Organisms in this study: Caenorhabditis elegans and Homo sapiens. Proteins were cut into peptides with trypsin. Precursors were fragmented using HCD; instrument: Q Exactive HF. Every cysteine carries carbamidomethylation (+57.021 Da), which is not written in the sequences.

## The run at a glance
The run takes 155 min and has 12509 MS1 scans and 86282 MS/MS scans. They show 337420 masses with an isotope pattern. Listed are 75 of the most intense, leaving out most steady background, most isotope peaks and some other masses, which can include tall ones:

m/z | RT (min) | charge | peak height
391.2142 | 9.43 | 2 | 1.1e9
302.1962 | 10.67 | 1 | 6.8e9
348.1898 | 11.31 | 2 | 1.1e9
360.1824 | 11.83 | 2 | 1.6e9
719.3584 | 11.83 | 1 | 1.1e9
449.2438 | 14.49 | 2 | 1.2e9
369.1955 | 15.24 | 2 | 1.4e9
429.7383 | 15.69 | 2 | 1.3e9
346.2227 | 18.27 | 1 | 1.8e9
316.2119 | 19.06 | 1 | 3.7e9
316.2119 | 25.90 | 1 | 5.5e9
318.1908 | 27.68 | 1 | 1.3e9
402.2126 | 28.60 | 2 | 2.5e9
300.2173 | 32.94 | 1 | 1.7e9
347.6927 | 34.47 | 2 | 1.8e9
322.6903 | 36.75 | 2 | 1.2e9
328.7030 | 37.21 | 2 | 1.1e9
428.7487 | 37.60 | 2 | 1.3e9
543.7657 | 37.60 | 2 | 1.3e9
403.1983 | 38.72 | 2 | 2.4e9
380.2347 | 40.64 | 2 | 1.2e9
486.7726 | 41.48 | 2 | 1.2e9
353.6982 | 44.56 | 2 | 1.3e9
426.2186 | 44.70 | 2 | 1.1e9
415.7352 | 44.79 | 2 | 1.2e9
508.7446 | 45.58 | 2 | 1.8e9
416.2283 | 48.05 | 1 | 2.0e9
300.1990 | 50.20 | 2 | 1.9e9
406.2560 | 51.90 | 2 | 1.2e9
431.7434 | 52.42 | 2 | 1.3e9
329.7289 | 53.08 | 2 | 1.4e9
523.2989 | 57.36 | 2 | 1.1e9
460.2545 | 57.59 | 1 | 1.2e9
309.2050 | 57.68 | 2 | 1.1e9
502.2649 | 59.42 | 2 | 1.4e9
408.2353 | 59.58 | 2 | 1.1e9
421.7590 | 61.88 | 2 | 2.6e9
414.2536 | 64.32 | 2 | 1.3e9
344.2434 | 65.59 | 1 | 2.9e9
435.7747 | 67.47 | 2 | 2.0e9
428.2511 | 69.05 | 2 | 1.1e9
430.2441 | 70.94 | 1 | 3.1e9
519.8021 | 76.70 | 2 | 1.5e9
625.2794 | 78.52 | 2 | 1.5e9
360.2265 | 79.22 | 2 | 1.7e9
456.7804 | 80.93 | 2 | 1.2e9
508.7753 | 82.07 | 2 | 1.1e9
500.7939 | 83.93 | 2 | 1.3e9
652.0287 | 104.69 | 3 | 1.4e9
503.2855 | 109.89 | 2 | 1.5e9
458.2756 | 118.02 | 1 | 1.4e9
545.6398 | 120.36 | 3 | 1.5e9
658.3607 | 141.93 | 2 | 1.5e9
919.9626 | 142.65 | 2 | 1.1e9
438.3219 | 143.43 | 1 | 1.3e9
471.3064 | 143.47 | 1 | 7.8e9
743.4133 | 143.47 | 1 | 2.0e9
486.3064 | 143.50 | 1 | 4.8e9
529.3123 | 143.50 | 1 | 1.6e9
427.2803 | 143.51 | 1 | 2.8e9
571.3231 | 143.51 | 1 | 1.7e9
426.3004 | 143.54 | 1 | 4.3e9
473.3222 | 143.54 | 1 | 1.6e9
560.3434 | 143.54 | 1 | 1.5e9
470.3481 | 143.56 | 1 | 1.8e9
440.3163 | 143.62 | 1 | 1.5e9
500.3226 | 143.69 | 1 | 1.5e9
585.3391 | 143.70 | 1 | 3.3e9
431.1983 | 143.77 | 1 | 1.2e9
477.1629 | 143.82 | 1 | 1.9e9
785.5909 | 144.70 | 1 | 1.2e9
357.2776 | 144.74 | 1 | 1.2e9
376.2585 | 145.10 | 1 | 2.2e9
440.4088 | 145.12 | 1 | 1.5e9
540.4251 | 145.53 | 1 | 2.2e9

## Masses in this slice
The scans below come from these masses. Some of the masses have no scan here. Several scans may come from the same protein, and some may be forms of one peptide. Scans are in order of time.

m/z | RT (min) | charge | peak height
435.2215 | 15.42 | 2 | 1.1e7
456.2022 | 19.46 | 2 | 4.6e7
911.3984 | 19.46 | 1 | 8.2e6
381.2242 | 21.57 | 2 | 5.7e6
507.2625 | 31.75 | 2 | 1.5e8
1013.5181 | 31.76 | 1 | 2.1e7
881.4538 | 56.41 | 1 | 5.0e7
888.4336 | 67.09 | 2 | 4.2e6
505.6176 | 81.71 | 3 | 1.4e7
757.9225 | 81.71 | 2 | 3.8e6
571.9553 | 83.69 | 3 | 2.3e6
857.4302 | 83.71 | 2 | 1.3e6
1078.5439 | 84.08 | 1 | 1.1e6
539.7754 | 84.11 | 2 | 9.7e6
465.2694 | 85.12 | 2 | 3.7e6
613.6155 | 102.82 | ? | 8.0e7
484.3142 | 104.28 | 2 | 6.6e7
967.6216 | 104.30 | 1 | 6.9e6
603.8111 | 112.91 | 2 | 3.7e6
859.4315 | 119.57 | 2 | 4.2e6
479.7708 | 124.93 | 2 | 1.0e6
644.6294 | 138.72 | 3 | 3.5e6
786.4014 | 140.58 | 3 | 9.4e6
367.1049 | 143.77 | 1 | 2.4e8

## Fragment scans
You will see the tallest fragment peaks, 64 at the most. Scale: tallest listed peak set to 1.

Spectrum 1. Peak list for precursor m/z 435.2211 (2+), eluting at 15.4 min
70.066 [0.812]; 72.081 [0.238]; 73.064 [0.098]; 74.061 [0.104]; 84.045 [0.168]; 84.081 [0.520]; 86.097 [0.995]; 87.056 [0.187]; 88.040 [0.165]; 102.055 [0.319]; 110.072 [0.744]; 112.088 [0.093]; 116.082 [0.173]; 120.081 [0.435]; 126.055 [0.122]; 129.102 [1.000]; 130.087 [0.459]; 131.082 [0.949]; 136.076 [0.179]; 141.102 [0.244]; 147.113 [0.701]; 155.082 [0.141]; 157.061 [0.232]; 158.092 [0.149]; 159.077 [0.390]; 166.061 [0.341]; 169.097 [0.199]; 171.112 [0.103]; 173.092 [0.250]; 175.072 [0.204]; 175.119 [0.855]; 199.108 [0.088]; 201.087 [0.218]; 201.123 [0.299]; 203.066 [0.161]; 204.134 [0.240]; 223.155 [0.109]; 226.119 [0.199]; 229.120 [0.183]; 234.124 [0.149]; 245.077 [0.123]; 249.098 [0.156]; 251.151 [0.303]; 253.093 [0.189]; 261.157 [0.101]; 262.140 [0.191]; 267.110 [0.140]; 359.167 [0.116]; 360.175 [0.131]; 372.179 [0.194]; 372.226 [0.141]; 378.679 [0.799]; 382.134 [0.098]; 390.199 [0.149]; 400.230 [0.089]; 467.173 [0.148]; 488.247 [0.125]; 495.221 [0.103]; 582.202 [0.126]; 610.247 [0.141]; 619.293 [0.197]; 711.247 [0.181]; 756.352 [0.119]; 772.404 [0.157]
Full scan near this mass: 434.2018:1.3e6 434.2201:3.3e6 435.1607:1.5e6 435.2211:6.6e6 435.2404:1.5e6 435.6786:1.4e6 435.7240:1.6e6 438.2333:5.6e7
Fragment matches:
- 147.113: y(1)
- 262.140: y(2)
- 619.293: y(5)
- 756.352: y(6)
- 378.679: y(6)²⁺
- 251.151: b(2)
- 495.221: b(4)
- 129.102: y(1)-H2O
- 130.087: y(1)-NH3
- 223.155: a(2)
- 382.134: HDE internal
- 84.045: E-H2O immonium
- 84.081: K-NH3 immonium
- 86.097: L/I immonium
- 88.040: D immonium
- 102.055: E immonium
- 110.072: H immonium
Top hit: IHDELDK (confidence 75%); or none of these (confidence 25%)
Source protein: CYtochrome P450 family (cyp-33c7, O16673), if the peptide is right

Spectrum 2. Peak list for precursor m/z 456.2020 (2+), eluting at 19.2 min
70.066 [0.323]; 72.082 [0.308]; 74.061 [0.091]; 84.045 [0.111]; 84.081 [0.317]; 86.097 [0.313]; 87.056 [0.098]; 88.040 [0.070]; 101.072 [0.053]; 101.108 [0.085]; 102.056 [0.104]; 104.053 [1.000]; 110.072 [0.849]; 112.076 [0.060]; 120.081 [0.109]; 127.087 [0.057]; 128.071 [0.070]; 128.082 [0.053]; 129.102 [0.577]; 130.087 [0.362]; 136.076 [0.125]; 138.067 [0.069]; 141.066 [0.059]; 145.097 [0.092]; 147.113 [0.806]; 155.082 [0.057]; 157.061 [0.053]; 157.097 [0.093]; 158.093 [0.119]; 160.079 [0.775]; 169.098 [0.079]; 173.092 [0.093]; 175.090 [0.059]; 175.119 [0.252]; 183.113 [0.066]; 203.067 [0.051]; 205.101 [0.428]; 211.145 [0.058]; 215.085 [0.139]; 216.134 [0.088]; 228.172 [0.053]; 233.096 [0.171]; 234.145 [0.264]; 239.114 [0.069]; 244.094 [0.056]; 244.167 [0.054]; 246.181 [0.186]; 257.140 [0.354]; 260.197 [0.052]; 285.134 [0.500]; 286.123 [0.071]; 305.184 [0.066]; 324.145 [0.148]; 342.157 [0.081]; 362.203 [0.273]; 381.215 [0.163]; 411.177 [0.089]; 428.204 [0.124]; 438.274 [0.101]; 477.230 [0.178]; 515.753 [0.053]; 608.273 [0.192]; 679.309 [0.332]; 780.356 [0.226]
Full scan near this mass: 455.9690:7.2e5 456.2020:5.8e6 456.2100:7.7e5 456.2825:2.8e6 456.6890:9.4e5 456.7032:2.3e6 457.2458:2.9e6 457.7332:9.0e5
Fragment matches:
- 147.113: y(1)
- 234.145: y(2)
- 305.184: y(3)
- 362.203: y(4)
- 477.230: y(5)
- 608.273: y(6)
- 679.309: y(7)
- 780.356: y(8)
- 233.096: b(2)
- 129.102: y(1)-H2O
- 130.087: y(1)-NH3
- 216.134: y(2)-H2O
- 173.092: y(4)-NH3²⁺
- 215.085: b(2)-H2O
- 286.123: b(3)-H2O
- 205.101: a(2)
- 244.094: DGA internal
- 74.061: T immonium
- 84.081: K-NH3 immonium
- 88.040: D immonium
- 101.108: K immonium
- 104.053: M immonium
Top hit: MTAMDGASK (confidence 99%)
Source protein: F-ATPase gamma subunit (CELE_Y69A2AR.18, Q95XJ0)

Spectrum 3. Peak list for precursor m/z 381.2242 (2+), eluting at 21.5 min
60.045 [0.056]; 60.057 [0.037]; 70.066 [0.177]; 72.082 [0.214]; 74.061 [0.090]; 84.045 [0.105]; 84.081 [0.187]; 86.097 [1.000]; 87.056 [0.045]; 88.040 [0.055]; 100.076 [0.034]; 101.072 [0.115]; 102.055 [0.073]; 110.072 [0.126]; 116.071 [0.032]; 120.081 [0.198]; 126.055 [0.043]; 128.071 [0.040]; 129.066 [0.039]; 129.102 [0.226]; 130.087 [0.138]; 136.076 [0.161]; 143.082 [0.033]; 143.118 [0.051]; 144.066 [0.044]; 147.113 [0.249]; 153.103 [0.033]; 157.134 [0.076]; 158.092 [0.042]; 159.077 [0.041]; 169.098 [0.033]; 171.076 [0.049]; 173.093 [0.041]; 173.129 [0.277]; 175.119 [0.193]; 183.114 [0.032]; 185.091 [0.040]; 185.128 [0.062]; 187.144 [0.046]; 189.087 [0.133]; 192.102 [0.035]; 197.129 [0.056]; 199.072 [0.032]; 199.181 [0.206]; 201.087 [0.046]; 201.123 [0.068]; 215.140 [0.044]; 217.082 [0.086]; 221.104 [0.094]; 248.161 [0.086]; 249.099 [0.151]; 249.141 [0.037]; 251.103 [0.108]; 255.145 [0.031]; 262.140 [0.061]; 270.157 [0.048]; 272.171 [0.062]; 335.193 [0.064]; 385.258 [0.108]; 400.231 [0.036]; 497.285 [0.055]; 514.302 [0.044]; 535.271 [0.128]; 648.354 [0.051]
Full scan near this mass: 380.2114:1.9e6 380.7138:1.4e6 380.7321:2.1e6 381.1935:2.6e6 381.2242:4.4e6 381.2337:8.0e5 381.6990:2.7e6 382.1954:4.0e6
Fragment matches:
- 147.113: y(1)
- 248.161: y(2)
- 335.193: y(3)
- 535.271: y(5)
- 648.354: y(6)
- 129.102: y(1)-H2O
- 130.087: y(1)-NH3
- 199.181: a(2)
- 60.045: S immonium
- 74.061: T immonium
- 84.045: E-H2O immonium
- 84.081: K-NH3 immonium
- 86.097: L/I immonium
- 102.055: E immonium
Top hit: LLAESTK (confidence 98%)
Source protein: Protein HTATIP2 (C33F10.14, Q5DX36)

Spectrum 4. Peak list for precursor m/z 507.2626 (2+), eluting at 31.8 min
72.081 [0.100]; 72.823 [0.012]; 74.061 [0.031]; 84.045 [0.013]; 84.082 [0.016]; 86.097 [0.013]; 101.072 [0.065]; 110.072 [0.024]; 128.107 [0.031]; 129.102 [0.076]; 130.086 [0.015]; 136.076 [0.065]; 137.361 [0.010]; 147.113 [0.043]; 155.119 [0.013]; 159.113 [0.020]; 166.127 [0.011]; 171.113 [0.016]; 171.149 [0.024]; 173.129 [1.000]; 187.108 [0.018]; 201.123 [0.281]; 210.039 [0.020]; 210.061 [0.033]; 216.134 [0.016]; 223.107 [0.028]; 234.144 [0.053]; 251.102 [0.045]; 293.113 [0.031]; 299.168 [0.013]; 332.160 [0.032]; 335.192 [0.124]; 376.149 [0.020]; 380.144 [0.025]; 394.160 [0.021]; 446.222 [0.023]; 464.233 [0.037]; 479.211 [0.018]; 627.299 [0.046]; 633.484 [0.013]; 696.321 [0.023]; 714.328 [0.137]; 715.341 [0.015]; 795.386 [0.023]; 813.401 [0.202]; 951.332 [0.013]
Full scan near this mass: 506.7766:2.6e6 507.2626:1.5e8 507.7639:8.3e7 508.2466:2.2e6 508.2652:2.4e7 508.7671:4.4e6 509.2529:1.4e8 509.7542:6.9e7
Fragment matches:
- 147.113: y(1)
- 234.144: y(2)
- 335.192: y(3)
- 464.233: y(4)
- 627.299: y(5)
- 714.328: y(6)
- 813.401: y(7)
- 201.123: b(2)
- 129.102: y(1)-H2O
- 130.086: y(1)-NH3
- 216.134: y(2)-H2O
- 446.222: y(4)-H2O
- 696.321: y(6)-H2O
- 795.386: y(7)-H2O
- 74.061: a(1)
- 173.129: a(2)
- 159.113: VS-CO internal
- 187.108: VS internal
- 223.107: SY-CO internal
- 251.102: SY internal
- 293.113: YE internal
- 376.149: YET-H2O internal
- 380.144: SYE internal
- 394.160: YET internal
- 479.211: VSYE internal
- 72.081: V immonium
- 84.045: E-H2O immonium
- 84.082: K-NH3 immonium
- 136.076: Y immonium
Top hit: TVVSYETSK (confidence 99%)
Source protein: F-ATPase gamma subunit (CELE_Y69A2AR.18, Q95XJ0)

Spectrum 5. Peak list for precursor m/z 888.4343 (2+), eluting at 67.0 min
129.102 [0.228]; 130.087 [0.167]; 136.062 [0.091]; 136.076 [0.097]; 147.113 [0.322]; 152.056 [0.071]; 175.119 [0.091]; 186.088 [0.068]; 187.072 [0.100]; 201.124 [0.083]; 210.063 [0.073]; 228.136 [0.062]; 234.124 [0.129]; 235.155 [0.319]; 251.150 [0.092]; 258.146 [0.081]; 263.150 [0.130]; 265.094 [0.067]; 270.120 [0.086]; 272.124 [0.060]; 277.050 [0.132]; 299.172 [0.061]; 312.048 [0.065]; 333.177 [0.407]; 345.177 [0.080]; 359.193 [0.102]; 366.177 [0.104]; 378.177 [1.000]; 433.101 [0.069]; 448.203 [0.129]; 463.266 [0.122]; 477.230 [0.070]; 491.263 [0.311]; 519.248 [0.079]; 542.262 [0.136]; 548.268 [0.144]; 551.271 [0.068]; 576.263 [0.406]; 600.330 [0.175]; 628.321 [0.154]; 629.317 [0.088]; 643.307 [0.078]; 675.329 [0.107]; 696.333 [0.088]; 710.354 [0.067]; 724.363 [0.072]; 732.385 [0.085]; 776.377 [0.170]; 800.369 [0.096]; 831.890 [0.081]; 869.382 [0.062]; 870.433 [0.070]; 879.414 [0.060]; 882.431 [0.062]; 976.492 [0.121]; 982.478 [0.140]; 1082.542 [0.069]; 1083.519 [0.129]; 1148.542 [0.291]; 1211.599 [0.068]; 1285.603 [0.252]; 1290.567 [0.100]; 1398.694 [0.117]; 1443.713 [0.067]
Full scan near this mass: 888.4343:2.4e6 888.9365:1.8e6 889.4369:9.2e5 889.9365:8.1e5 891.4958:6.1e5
Fragment matches: none
Top hit: none found

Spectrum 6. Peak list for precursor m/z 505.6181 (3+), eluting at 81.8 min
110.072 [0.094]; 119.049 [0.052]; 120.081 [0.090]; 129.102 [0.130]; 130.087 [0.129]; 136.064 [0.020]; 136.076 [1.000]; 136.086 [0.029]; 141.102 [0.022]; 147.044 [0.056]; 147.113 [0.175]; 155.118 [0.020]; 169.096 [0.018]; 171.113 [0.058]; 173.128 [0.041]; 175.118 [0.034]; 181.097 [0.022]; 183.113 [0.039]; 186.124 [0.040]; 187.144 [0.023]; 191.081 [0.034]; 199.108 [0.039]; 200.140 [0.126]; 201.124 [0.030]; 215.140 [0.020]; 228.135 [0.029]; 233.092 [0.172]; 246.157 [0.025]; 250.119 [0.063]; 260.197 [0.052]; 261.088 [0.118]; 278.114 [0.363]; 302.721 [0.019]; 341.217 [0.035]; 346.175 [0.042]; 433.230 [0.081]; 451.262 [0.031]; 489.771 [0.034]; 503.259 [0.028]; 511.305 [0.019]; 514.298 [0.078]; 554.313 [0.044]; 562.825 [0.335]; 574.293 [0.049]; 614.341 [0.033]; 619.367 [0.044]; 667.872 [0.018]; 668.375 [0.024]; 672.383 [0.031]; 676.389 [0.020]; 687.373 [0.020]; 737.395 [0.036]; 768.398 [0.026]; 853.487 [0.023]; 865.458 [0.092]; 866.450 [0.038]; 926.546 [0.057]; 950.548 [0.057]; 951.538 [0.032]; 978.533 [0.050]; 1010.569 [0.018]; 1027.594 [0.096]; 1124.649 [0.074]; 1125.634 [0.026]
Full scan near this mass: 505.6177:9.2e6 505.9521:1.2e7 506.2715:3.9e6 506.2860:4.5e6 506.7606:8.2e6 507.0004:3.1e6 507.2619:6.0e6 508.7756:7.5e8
Fragment matches:
- 147.113: y(1)
- 260.197: y(2)
- 926.546: y(8)
- 1027.594: y(9)
- 514.298: y(9)²⁺
- 1124.649: y(10)
- 562.825: y(10)²⁺
- 619.367: y(11)²⁺
- 676.389: y(12)²⁺
- 451.262: y(12)³⁺
- 278.114: b(2)
- 129.102: y(1)-H2O
- 130.087: y(1)-NH3
- 1010.569: y(9)-NH3
- 554.313: y(10)-NH3²⁺
- 667.872: y(12)-NH3²⁺
- 261.088: b(2)-NH3
- 250.119: a(2)
- 171.113: PT-CO internal
- 181.097: PT-H2O internal
- 199.108: PT internal
- 200.140: NL-CO internal
- 228.135: NL internal
- 136.076: Y immonium
- 668.375: y(12)-NH3²⁺ 13C
Top hit: YNLPTGVRPEQIK (confidence 99%)
Source protein: SHSP domain-containing protein (hsp-17, Q20660)

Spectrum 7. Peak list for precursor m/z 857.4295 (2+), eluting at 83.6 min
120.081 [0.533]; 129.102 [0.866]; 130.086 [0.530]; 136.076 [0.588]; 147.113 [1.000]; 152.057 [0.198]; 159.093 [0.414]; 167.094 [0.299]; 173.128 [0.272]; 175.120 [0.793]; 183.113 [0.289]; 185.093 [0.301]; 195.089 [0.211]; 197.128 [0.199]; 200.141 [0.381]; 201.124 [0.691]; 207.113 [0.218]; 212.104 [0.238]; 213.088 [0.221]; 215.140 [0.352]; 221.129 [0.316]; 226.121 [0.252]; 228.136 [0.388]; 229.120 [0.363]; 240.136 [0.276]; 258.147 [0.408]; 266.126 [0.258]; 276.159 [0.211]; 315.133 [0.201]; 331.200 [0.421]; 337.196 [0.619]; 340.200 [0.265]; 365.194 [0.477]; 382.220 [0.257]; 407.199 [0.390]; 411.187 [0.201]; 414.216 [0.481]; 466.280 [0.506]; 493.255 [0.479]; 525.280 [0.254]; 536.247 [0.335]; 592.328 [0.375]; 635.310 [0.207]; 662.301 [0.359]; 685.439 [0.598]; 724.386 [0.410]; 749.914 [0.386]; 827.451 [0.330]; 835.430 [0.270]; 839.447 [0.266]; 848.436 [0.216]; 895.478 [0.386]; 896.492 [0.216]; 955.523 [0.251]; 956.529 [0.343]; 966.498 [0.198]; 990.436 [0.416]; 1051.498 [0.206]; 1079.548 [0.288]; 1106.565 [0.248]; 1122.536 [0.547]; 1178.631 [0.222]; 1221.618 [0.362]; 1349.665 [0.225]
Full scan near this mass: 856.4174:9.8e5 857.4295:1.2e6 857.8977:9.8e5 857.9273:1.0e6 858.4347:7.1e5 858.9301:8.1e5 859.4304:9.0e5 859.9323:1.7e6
Fragment matches:
- 147.113: y(1)
- 276.159: y(2)
- 407.199: y(3)
- 536.247: y(4)
- 635.310: y(5)
- 835.430: y(7)
- 1051.498: y(9)
- 1122.536: y(10)
- 1221.618: y(11)
- 1349.665: y(12)
- 228.136: b(3)
- 365.194: b(4)
- 493.255: b(5)
- 592.328: b(6)
- 1079.548: b(11)
- 1178.631: b(12)
- 129.102: y(1)-H2O
- 130.086: y(1)-NH3
- 258.147: y(2)-H2O
- 200.141: a(3)
- 848.436: prec-H2O²⁺
Top hit: GLGHQVATDSLVEMEK (confidence 99%)
Source protein: RNA-splicing ligase RtcB homolog (rtcb-1, P90838)

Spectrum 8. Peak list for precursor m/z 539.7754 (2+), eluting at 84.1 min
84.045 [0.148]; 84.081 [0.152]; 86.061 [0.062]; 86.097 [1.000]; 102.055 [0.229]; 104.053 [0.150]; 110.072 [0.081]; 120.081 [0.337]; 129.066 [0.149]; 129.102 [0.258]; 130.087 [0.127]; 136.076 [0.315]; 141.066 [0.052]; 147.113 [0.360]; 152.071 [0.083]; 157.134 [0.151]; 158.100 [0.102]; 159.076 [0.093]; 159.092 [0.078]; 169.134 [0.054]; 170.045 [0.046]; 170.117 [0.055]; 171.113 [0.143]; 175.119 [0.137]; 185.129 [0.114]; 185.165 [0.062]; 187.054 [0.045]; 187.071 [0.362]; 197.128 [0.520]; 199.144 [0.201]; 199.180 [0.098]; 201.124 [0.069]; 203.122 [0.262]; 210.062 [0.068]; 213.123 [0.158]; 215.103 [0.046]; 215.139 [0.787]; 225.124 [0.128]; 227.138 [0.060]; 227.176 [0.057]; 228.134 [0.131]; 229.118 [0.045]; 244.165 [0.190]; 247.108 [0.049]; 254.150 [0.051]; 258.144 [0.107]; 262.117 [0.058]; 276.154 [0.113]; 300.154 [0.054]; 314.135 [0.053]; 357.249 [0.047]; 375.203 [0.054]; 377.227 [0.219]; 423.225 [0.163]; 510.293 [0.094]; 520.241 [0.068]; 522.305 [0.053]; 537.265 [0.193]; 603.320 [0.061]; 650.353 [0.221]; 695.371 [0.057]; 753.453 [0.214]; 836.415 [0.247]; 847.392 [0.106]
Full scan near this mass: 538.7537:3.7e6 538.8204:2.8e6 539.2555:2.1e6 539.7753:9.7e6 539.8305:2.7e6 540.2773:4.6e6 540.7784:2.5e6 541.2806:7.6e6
Fragment matches:
- 147.113: y(1)
- 276.154: y(2)
- 423.225: y(3)
- 537.265: y(4)
- 650.353: y(5)
- 836.415: y(7)
- 300.154: b(3)
- 129.102: y(1)-H2O
- 130.087: y(1)-NH3
- 258.144: y(2)-H2O
- 520.241: y(4)-NH3
- 225.124: b(2)-H2O
- 102.055: a(1)
- 215.139: a(2)
- 159.076: GE-CO internal
- 171.113: IG internal
- 187.071: GE internal
- 228.134: LN internal
- 262.117: NF internal
- 375.203: LNF internal
- 84.045: E-H2O immonium
- 84.081: K-NH3 immonium
- 86.097: L/I immonium
- 120.081: F immonium
Top hit: EIGELNFEK (confidence 99%)
Source protein: Protein HTATIP2 (C33F10.14, Q5DX36)

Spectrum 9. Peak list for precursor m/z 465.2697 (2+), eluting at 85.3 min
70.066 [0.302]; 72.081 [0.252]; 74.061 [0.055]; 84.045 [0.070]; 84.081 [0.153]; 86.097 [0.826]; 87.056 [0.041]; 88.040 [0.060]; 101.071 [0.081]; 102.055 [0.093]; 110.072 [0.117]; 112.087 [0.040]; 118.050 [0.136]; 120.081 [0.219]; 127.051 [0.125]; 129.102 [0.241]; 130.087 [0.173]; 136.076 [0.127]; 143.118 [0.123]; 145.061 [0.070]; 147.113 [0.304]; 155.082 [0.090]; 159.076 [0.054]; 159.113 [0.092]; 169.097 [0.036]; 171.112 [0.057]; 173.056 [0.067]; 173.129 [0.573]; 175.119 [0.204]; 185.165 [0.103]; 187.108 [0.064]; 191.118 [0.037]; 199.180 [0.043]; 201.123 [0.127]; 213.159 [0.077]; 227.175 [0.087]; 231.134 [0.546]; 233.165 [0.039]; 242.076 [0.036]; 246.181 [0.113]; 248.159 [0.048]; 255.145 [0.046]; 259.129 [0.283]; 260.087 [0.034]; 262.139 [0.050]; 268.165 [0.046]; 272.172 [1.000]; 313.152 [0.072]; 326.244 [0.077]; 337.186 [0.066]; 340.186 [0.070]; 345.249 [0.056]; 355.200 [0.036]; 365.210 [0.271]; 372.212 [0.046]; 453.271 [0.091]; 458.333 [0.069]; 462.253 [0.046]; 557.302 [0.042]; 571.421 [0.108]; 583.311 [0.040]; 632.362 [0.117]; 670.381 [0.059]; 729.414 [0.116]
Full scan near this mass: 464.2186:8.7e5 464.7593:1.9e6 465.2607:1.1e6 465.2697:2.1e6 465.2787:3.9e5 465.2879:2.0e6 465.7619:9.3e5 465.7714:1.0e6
Fragment matches:
- 147.113: y(1)
- 262.139: y(2)
- 462.253: y(4)
- 632.362: y(6)
- 729.414: y(7)
- 365.210: y(7)²⁺
- 201.123: b(2)
- 355.200: b(4)
- 129.102: y(1)-H2O
- 130.087: y(1)-NH3
- 337.186: b(4)-H2O
- 173.129: a(2)
- 268.165: IPG internal
- 583.311: PGLSID internal
- 70.066: P immonium
- 84.081: K-NH3 immonium
- 86.097: L/I immonium
- 88.040: D immonium
Top hit: SIPGLSIDK (confidence 99%)
Source protein: VWFA domain-containing protein (kola-1, Q8IFX6)
Further peaks fit a co-eluting peptide: GDSVILVVK, charge 2, m/z 465.29; its peaks: b(2) 173.056, y(2) 246.181, b(3) 260.087, y(3) 345.249, y(4) 458.333, y(5) 571.421

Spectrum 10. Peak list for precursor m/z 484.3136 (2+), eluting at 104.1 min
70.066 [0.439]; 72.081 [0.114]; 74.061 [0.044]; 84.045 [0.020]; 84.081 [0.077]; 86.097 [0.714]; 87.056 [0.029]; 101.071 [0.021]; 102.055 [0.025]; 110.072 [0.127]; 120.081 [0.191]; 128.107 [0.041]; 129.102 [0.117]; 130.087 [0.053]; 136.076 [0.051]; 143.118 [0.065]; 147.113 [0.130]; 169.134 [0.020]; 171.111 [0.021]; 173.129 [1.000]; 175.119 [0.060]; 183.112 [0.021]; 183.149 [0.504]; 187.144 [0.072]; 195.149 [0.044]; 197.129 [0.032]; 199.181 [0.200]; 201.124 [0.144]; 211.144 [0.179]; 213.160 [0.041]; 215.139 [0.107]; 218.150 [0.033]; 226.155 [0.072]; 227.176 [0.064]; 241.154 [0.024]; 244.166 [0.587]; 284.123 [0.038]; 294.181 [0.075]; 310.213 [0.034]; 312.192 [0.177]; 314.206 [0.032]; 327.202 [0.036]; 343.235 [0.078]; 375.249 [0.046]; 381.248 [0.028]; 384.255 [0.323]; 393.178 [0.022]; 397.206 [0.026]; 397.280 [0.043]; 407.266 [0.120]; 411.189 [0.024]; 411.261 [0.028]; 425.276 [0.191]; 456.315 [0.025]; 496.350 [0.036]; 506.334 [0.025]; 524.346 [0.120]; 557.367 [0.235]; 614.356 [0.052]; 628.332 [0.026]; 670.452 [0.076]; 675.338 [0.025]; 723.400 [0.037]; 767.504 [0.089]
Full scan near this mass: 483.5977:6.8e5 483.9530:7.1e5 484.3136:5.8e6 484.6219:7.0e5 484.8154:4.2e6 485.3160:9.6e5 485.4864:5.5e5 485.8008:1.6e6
Fragment matches:
- 147.113: y(1)
- 244.166: y(2)
- 343.235: y(3)
- 456.315: y(4)
- 557.367: y(5)
- 670.452: y(6)
- 767.504: y(7)
- 384.255: y(7)²⁺
- 201.124: b(2)
- 411.261: b(4)
- 129.102: y(1)-H2O
- 130.087: y(1)-NH3
- 226.155: y(2)-H2O
- 375.249: y(7)-H2O²⁺
- 183.112: b(2)-H2O
- 173.129: a(2)
- 169.134: VP-CO internal
- 183.149: IP-CO internal
- 187.144: IT-CO internal
- 197.129: VP internal
- 211.144: IP internal
- 213.160: IV internal
- 215.139: IT internal
- 294.181: PIT-H2O internal
- 310.213: IVP internal
- 312.192: PIT internal
- 314.206: TIV internal
- 425.276: IPIT internal
- 524.346: PITIV internal
- 70.066: P immonium
- 72.081: V immonium
- 74.061: T immonium
- 84.081: K-NH3 immonium
- 86.097: L/I immonium
Top hit: SIPITIVPK (confidence 99%)
Source protein: SHSP domain-containing protein (hsp-17, Q20660)

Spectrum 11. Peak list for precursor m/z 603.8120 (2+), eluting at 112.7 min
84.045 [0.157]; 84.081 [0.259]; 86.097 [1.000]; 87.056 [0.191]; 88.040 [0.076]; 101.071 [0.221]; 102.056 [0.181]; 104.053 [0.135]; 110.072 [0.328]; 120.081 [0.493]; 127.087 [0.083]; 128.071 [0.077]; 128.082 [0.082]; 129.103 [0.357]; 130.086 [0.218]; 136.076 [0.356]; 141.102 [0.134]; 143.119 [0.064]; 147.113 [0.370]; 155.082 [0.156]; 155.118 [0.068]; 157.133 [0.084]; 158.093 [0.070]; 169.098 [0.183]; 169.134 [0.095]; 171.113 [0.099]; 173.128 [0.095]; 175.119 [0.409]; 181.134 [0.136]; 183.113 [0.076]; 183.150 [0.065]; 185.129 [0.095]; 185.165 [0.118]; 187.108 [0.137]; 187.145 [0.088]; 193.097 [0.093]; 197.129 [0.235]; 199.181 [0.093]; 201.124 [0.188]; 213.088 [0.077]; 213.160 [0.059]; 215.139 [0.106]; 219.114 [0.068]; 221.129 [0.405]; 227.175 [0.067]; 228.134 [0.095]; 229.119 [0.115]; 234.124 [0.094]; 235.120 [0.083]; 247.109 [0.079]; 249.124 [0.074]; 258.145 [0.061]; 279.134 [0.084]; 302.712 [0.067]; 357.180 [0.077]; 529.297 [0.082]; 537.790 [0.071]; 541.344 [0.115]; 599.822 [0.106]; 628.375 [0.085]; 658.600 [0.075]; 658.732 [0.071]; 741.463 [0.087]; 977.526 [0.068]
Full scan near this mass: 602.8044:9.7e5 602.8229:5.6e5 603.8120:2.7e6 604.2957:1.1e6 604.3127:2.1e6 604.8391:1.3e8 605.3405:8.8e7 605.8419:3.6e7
Fragment matches: none
Top hit: none found

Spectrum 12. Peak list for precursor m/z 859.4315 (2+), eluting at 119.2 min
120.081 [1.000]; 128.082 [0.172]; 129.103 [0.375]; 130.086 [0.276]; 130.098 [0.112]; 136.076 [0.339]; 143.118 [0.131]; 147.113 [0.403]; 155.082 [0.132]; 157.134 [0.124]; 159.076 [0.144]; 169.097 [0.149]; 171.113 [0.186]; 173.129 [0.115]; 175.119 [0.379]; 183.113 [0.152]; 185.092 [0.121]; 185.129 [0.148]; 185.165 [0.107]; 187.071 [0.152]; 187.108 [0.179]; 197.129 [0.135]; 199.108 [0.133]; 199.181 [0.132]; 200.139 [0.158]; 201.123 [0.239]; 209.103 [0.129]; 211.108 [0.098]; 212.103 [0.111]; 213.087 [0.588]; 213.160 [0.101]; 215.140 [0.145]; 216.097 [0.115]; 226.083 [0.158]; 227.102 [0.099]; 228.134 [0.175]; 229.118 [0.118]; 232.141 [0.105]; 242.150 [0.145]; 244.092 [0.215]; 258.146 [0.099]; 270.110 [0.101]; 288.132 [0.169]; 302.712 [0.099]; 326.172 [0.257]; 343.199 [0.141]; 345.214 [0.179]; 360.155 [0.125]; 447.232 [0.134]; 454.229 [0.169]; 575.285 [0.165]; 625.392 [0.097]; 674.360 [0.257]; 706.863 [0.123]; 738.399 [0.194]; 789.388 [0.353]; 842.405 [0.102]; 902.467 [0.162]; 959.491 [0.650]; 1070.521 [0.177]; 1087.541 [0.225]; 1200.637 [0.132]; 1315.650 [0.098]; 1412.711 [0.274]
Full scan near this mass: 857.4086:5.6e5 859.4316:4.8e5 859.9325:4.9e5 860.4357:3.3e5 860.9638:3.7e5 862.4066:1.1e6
Fragment matches:
- 175.119: y(1)
- 447.232: y(4)
- 575.285: y(5)
- 674.360: y(6)
- 789.388: y(7)
- 902.467: y(8)
- 959.491: y(9)
- 1087.541: y(10)
- 1200.637: y(11)
- 1315.650: y(12)
- 1412.711: y(13)
- 706.863: y(13)²⁺
- 159.076: b(2)
- 1070.521: y(10)-NH3
- 288.132: b(3)-H2O
- 326.172: PDL internal
- 360.155: FPD internal
- 454.229: PDLQ internal
- 120.081: F immonium
Top hit: ASFPDLQGIDVQGNTR (confidence 99%)
Source protein: ELRR (Extracellular Leucine-Rich Repeat) ONly (lron-10, Q9XX25)

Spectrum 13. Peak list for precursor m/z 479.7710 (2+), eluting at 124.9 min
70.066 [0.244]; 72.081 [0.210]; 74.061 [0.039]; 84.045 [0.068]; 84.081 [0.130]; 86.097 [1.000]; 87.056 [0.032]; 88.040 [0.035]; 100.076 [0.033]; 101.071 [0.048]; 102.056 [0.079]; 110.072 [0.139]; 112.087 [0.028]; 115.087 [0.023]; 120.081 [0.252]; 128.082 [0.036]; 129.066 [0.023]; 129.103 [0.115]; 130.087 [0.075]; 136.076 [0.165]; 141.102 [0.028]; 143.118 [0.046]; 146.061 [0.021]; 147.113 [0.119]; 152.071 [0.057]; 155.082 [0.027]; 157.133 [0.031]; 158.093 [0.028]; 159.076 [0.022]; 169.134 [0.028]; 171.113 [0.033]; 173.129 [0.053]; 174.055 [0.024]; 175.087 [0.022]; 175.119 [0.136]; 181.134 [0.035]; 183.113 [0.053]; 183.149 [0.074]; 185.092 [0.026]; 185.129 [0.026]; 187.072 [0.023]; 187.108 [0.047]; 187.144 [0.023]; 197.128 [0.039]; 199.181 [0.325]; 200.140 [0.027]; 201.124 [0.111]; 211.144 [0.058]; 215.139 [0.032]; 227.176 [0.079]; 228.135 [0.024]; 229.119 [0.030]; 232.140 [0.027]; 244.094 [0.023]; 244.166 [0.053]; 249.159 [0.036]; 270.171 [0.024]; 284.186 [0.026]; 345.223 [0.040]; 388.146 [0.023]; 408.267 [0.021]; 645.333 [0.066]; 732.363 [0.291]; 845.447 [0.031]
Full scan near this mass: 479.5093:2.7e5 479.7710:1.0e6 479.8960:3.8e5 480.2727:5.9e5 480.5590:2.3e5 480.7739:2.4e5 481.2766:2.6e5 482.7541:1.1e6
Fragment matches:
- 175.119: y(1)
- 232.140: y(2)
- 345.223: y(3)
- 645.333: y(6)
- 732.363: y(7)
- 845.447: y(8)
- 227.176: b(2)
- 158.093: y(1)-NH3
- 199.181: a(2)
- 388.146: SGNE internal
- 84.045: E-H2O immonium
- 86.097: L/I immonium
- 87.056: N immonium
- 102.056: E immonium
- 112.087: R-NH3 immonium
Top hit: LLSGNEIGR (confidence 99%)
Source protein: F-ATPase gamma subunit (CELE_Y69A2AR.18, Q95XJ0)

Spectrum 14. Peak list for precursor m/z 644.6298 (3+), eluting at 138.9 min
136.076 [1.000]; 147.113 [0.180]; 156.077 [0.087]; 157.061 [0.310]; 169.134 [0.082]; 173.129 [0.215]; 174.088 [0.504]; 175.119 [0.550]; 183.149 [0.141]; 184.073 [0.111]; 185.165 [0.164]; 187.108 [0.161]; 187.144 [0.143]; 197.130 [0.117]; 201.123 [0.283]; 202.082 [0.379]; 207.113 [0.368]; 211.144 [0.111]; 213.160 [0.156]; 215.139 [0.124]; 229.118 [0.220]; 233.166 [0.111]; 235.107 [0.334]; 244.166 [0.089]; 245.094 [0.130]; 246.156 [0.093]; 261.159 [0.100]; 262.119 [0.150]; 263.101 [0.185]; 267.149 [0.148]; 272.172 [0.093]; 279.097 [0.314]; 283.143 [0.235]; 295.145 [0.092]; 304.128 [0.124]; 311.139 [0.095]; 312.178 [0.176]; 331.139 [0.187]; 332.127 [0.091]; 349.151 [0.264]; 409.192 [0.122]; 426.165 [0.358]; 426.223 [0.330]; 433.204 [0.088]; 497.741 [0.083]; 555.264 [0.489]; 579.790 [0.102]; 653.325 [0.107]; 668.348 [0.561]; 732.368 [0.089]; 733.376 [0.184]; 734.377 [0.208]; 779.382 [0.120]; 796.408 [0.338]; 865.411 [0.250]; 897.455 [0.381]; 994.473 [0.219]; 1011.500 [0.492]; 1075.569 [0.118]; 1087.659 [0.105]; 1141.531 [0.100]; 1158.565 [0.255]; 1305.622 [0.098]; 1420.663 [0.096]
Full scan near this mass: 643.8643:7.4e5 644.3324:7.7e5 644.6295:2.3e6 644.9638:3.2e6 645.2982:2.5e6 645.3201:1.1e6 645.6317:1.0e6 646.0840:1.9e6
Fragment matches:
- 175.119: y(1)
- 312.178: y(2)
- 426.223: y(3)
- 555.264: y(4)
- 668.348: y(5)
- 796.408: y(6)
- 897.455: y(7)
- 1011.500: y(8)
- 1158.565: y(9)
- 579.790: y(9)²⁺
- 653.325: y(10)²⁺
- 1420.663: y(11)
- 202.082: b(2)
- 349.151: b(3)
- 409.192: y(3)-NH3
- 779.382: y(6)-NH3
- 994.473: y(8)-NH3
- 497.741: y(8)-NH3²⁺
- 1141.531: y(9)-NH3
- 184.073: b(2)-H2O
- 331.139: b(3)-H2O
- 332.127: b(3)-NH3
- 174.088: a(2)
- 207.113: SF-CO internal
- 235.107: SF internal
- 262.119: FN internal
- 263.101: DF internal
- 267.149: FF-CO internal
- 279.097: YD internal
- 283.143: FY-CO internal
- 295.145: FF internal
- 311.139: FY internal
- 426.165: FYD internal
- 136.076: Y immonium
Top hit: NSFYDFFNTQIENHR (confidence 99%)
Source protein: CYtochrome P450 family (cyp-33c7, O16673)

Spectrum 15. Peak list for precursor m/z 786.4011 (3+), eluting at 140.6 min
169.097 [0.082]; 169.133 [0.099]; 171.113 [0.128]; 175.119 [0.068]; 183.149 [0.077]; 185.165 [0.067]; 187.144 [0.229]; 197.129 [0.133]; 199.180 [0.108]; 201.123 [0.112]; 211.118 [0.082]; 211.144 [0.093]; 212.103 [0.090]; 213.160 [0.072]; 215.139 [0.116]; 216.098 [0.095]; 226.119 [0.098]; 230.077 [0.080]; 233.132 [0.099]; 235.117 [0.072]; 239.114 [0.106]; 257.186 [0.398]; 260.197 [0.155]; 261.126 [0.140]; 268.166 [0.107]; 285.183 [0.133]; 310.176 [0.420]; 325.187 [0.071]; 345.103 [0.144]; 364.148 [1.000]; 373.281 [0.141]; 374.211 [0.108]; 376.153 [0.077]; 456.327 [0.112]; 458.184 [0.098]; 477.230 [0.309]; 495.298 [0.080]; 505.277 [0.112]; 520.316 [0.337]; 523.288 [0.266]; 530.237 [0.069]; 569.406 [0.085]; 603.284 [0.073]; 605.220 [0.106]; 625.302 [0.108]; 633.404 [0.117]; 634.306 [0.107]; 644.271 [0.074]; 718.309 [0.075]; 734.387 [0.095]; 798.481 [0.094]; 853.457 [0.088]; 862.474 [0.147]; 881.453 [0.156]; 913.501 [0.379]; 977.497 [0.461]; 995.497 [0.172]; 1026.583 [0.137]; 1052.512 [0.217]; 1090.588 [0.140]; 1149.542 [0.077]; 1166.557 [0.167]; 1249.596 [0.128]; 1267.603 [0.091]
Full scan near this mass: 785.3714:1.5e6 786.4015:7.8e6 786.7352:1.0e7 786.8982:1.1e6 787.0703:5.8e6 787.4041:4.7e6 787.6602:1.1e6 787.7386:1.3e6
Fragment matches:
- 175.119: y(1)
- 995.497: y(7)
- 1052.512: y(8)
- 1166.557: y(9)
- 1267.603: y(10)
- 634.306: y(10)²⁺
- 1249.596: y(10)-H2O
- 625.302: y(10)-H2O²⁺
Top hit: FRGGIFGIIETNGHLW(+31.99)NTHR (confidence 35%); or none of these (confidence 65%)
Source protein: CYtochrome P450 family (cyp-33c7, O16673), if the peptide is right

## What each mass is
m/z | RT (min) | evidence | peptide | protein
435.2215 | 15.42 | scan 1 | IHDELDK (uncertain) | cyp-33c7, if the peptide is right
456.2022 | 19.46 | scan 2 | MTAMDGASK | F-ATPase gamma subunit (Q95XJ0)
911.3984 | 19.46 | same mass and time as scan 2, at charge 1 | MTAMDGASK | F-ATPase gamma subunit (Q95XJ0)
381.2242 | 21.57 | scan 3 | LLAESTK | C33F10.14
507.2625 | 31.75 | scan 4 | TVVSYETSK | F-ATPase gamma subunit (Q95XJ0)
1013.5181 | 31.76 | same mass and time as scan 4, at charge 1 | TVVSYETSK | F-ATPase gamma subunit (Q95XJ0)
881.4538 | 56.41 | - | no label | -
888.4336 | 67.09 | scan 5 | no label | -
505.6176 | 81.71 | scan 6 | YNLPTGVRPEQIK | hsp-17
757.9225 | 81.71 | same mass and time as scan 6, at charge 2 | YNLPTGVRPEQIK | hsp-17
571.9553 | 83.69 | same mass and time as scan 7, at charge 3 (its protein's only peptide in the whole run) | GLGHQVATDSLVEMEK | rtcb-1 (rests on one peptide)
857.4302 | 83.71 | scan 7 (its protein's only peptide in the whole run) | GLGHQVATDSLVEMEK | rtcb-1 (rests on one peptide)
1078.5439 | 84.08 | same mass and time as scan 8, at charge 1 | EIGELNFEK | C33F10.14
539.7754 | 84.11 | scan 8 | EIGELNFEK | C33F10.14
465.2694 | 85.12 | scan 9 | SIPGLSIDK | kola-1
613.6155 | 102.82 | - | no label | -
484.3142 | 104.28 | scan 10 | SIPITIVPK | hsp-17
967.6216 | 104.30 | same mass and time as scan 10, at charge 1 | SIPITIVPK | hsp-17
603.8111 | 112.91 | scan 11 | no label | -
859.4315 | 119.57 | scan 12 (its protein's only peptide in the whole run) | ASFPDLQGIDVQGNTR | lron-10 (rests on one peptide)
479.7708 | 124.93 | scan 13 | LLSGNEIGR | F-ATPase gamma subunit (Q95XJ0)
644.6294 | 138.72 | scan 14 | NSFYDFFNTQIENHR | cyp-33c7
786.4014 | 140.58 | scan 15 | FRGGIFGIIETNGHLW(+31.99)NTHR (only a guess) | cyp-33c7, if the peptide is right
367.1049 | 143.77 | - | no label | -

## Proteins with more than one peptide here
- Scans 2, 4 and 13: 3 peptides of F-ATPase gamma subunit (CELE_Y69A2AR.18, Q95XJ0). These scans cover residues 152-160, 194-202 and 256-264 of its 299 residues.
- Scans 3 and 8: 2 peptides of Protein HTATIP2 (C33F10.14, Q5DX36). These scans cover residues 20-26 and 134-142 of its 218 residues.
- Scans 6 and 10: 2 peptides of SHSP domain-containing protein (hsp-17, Q20660). These scans cover residues 104-116 and 139-147 of its 149 residues.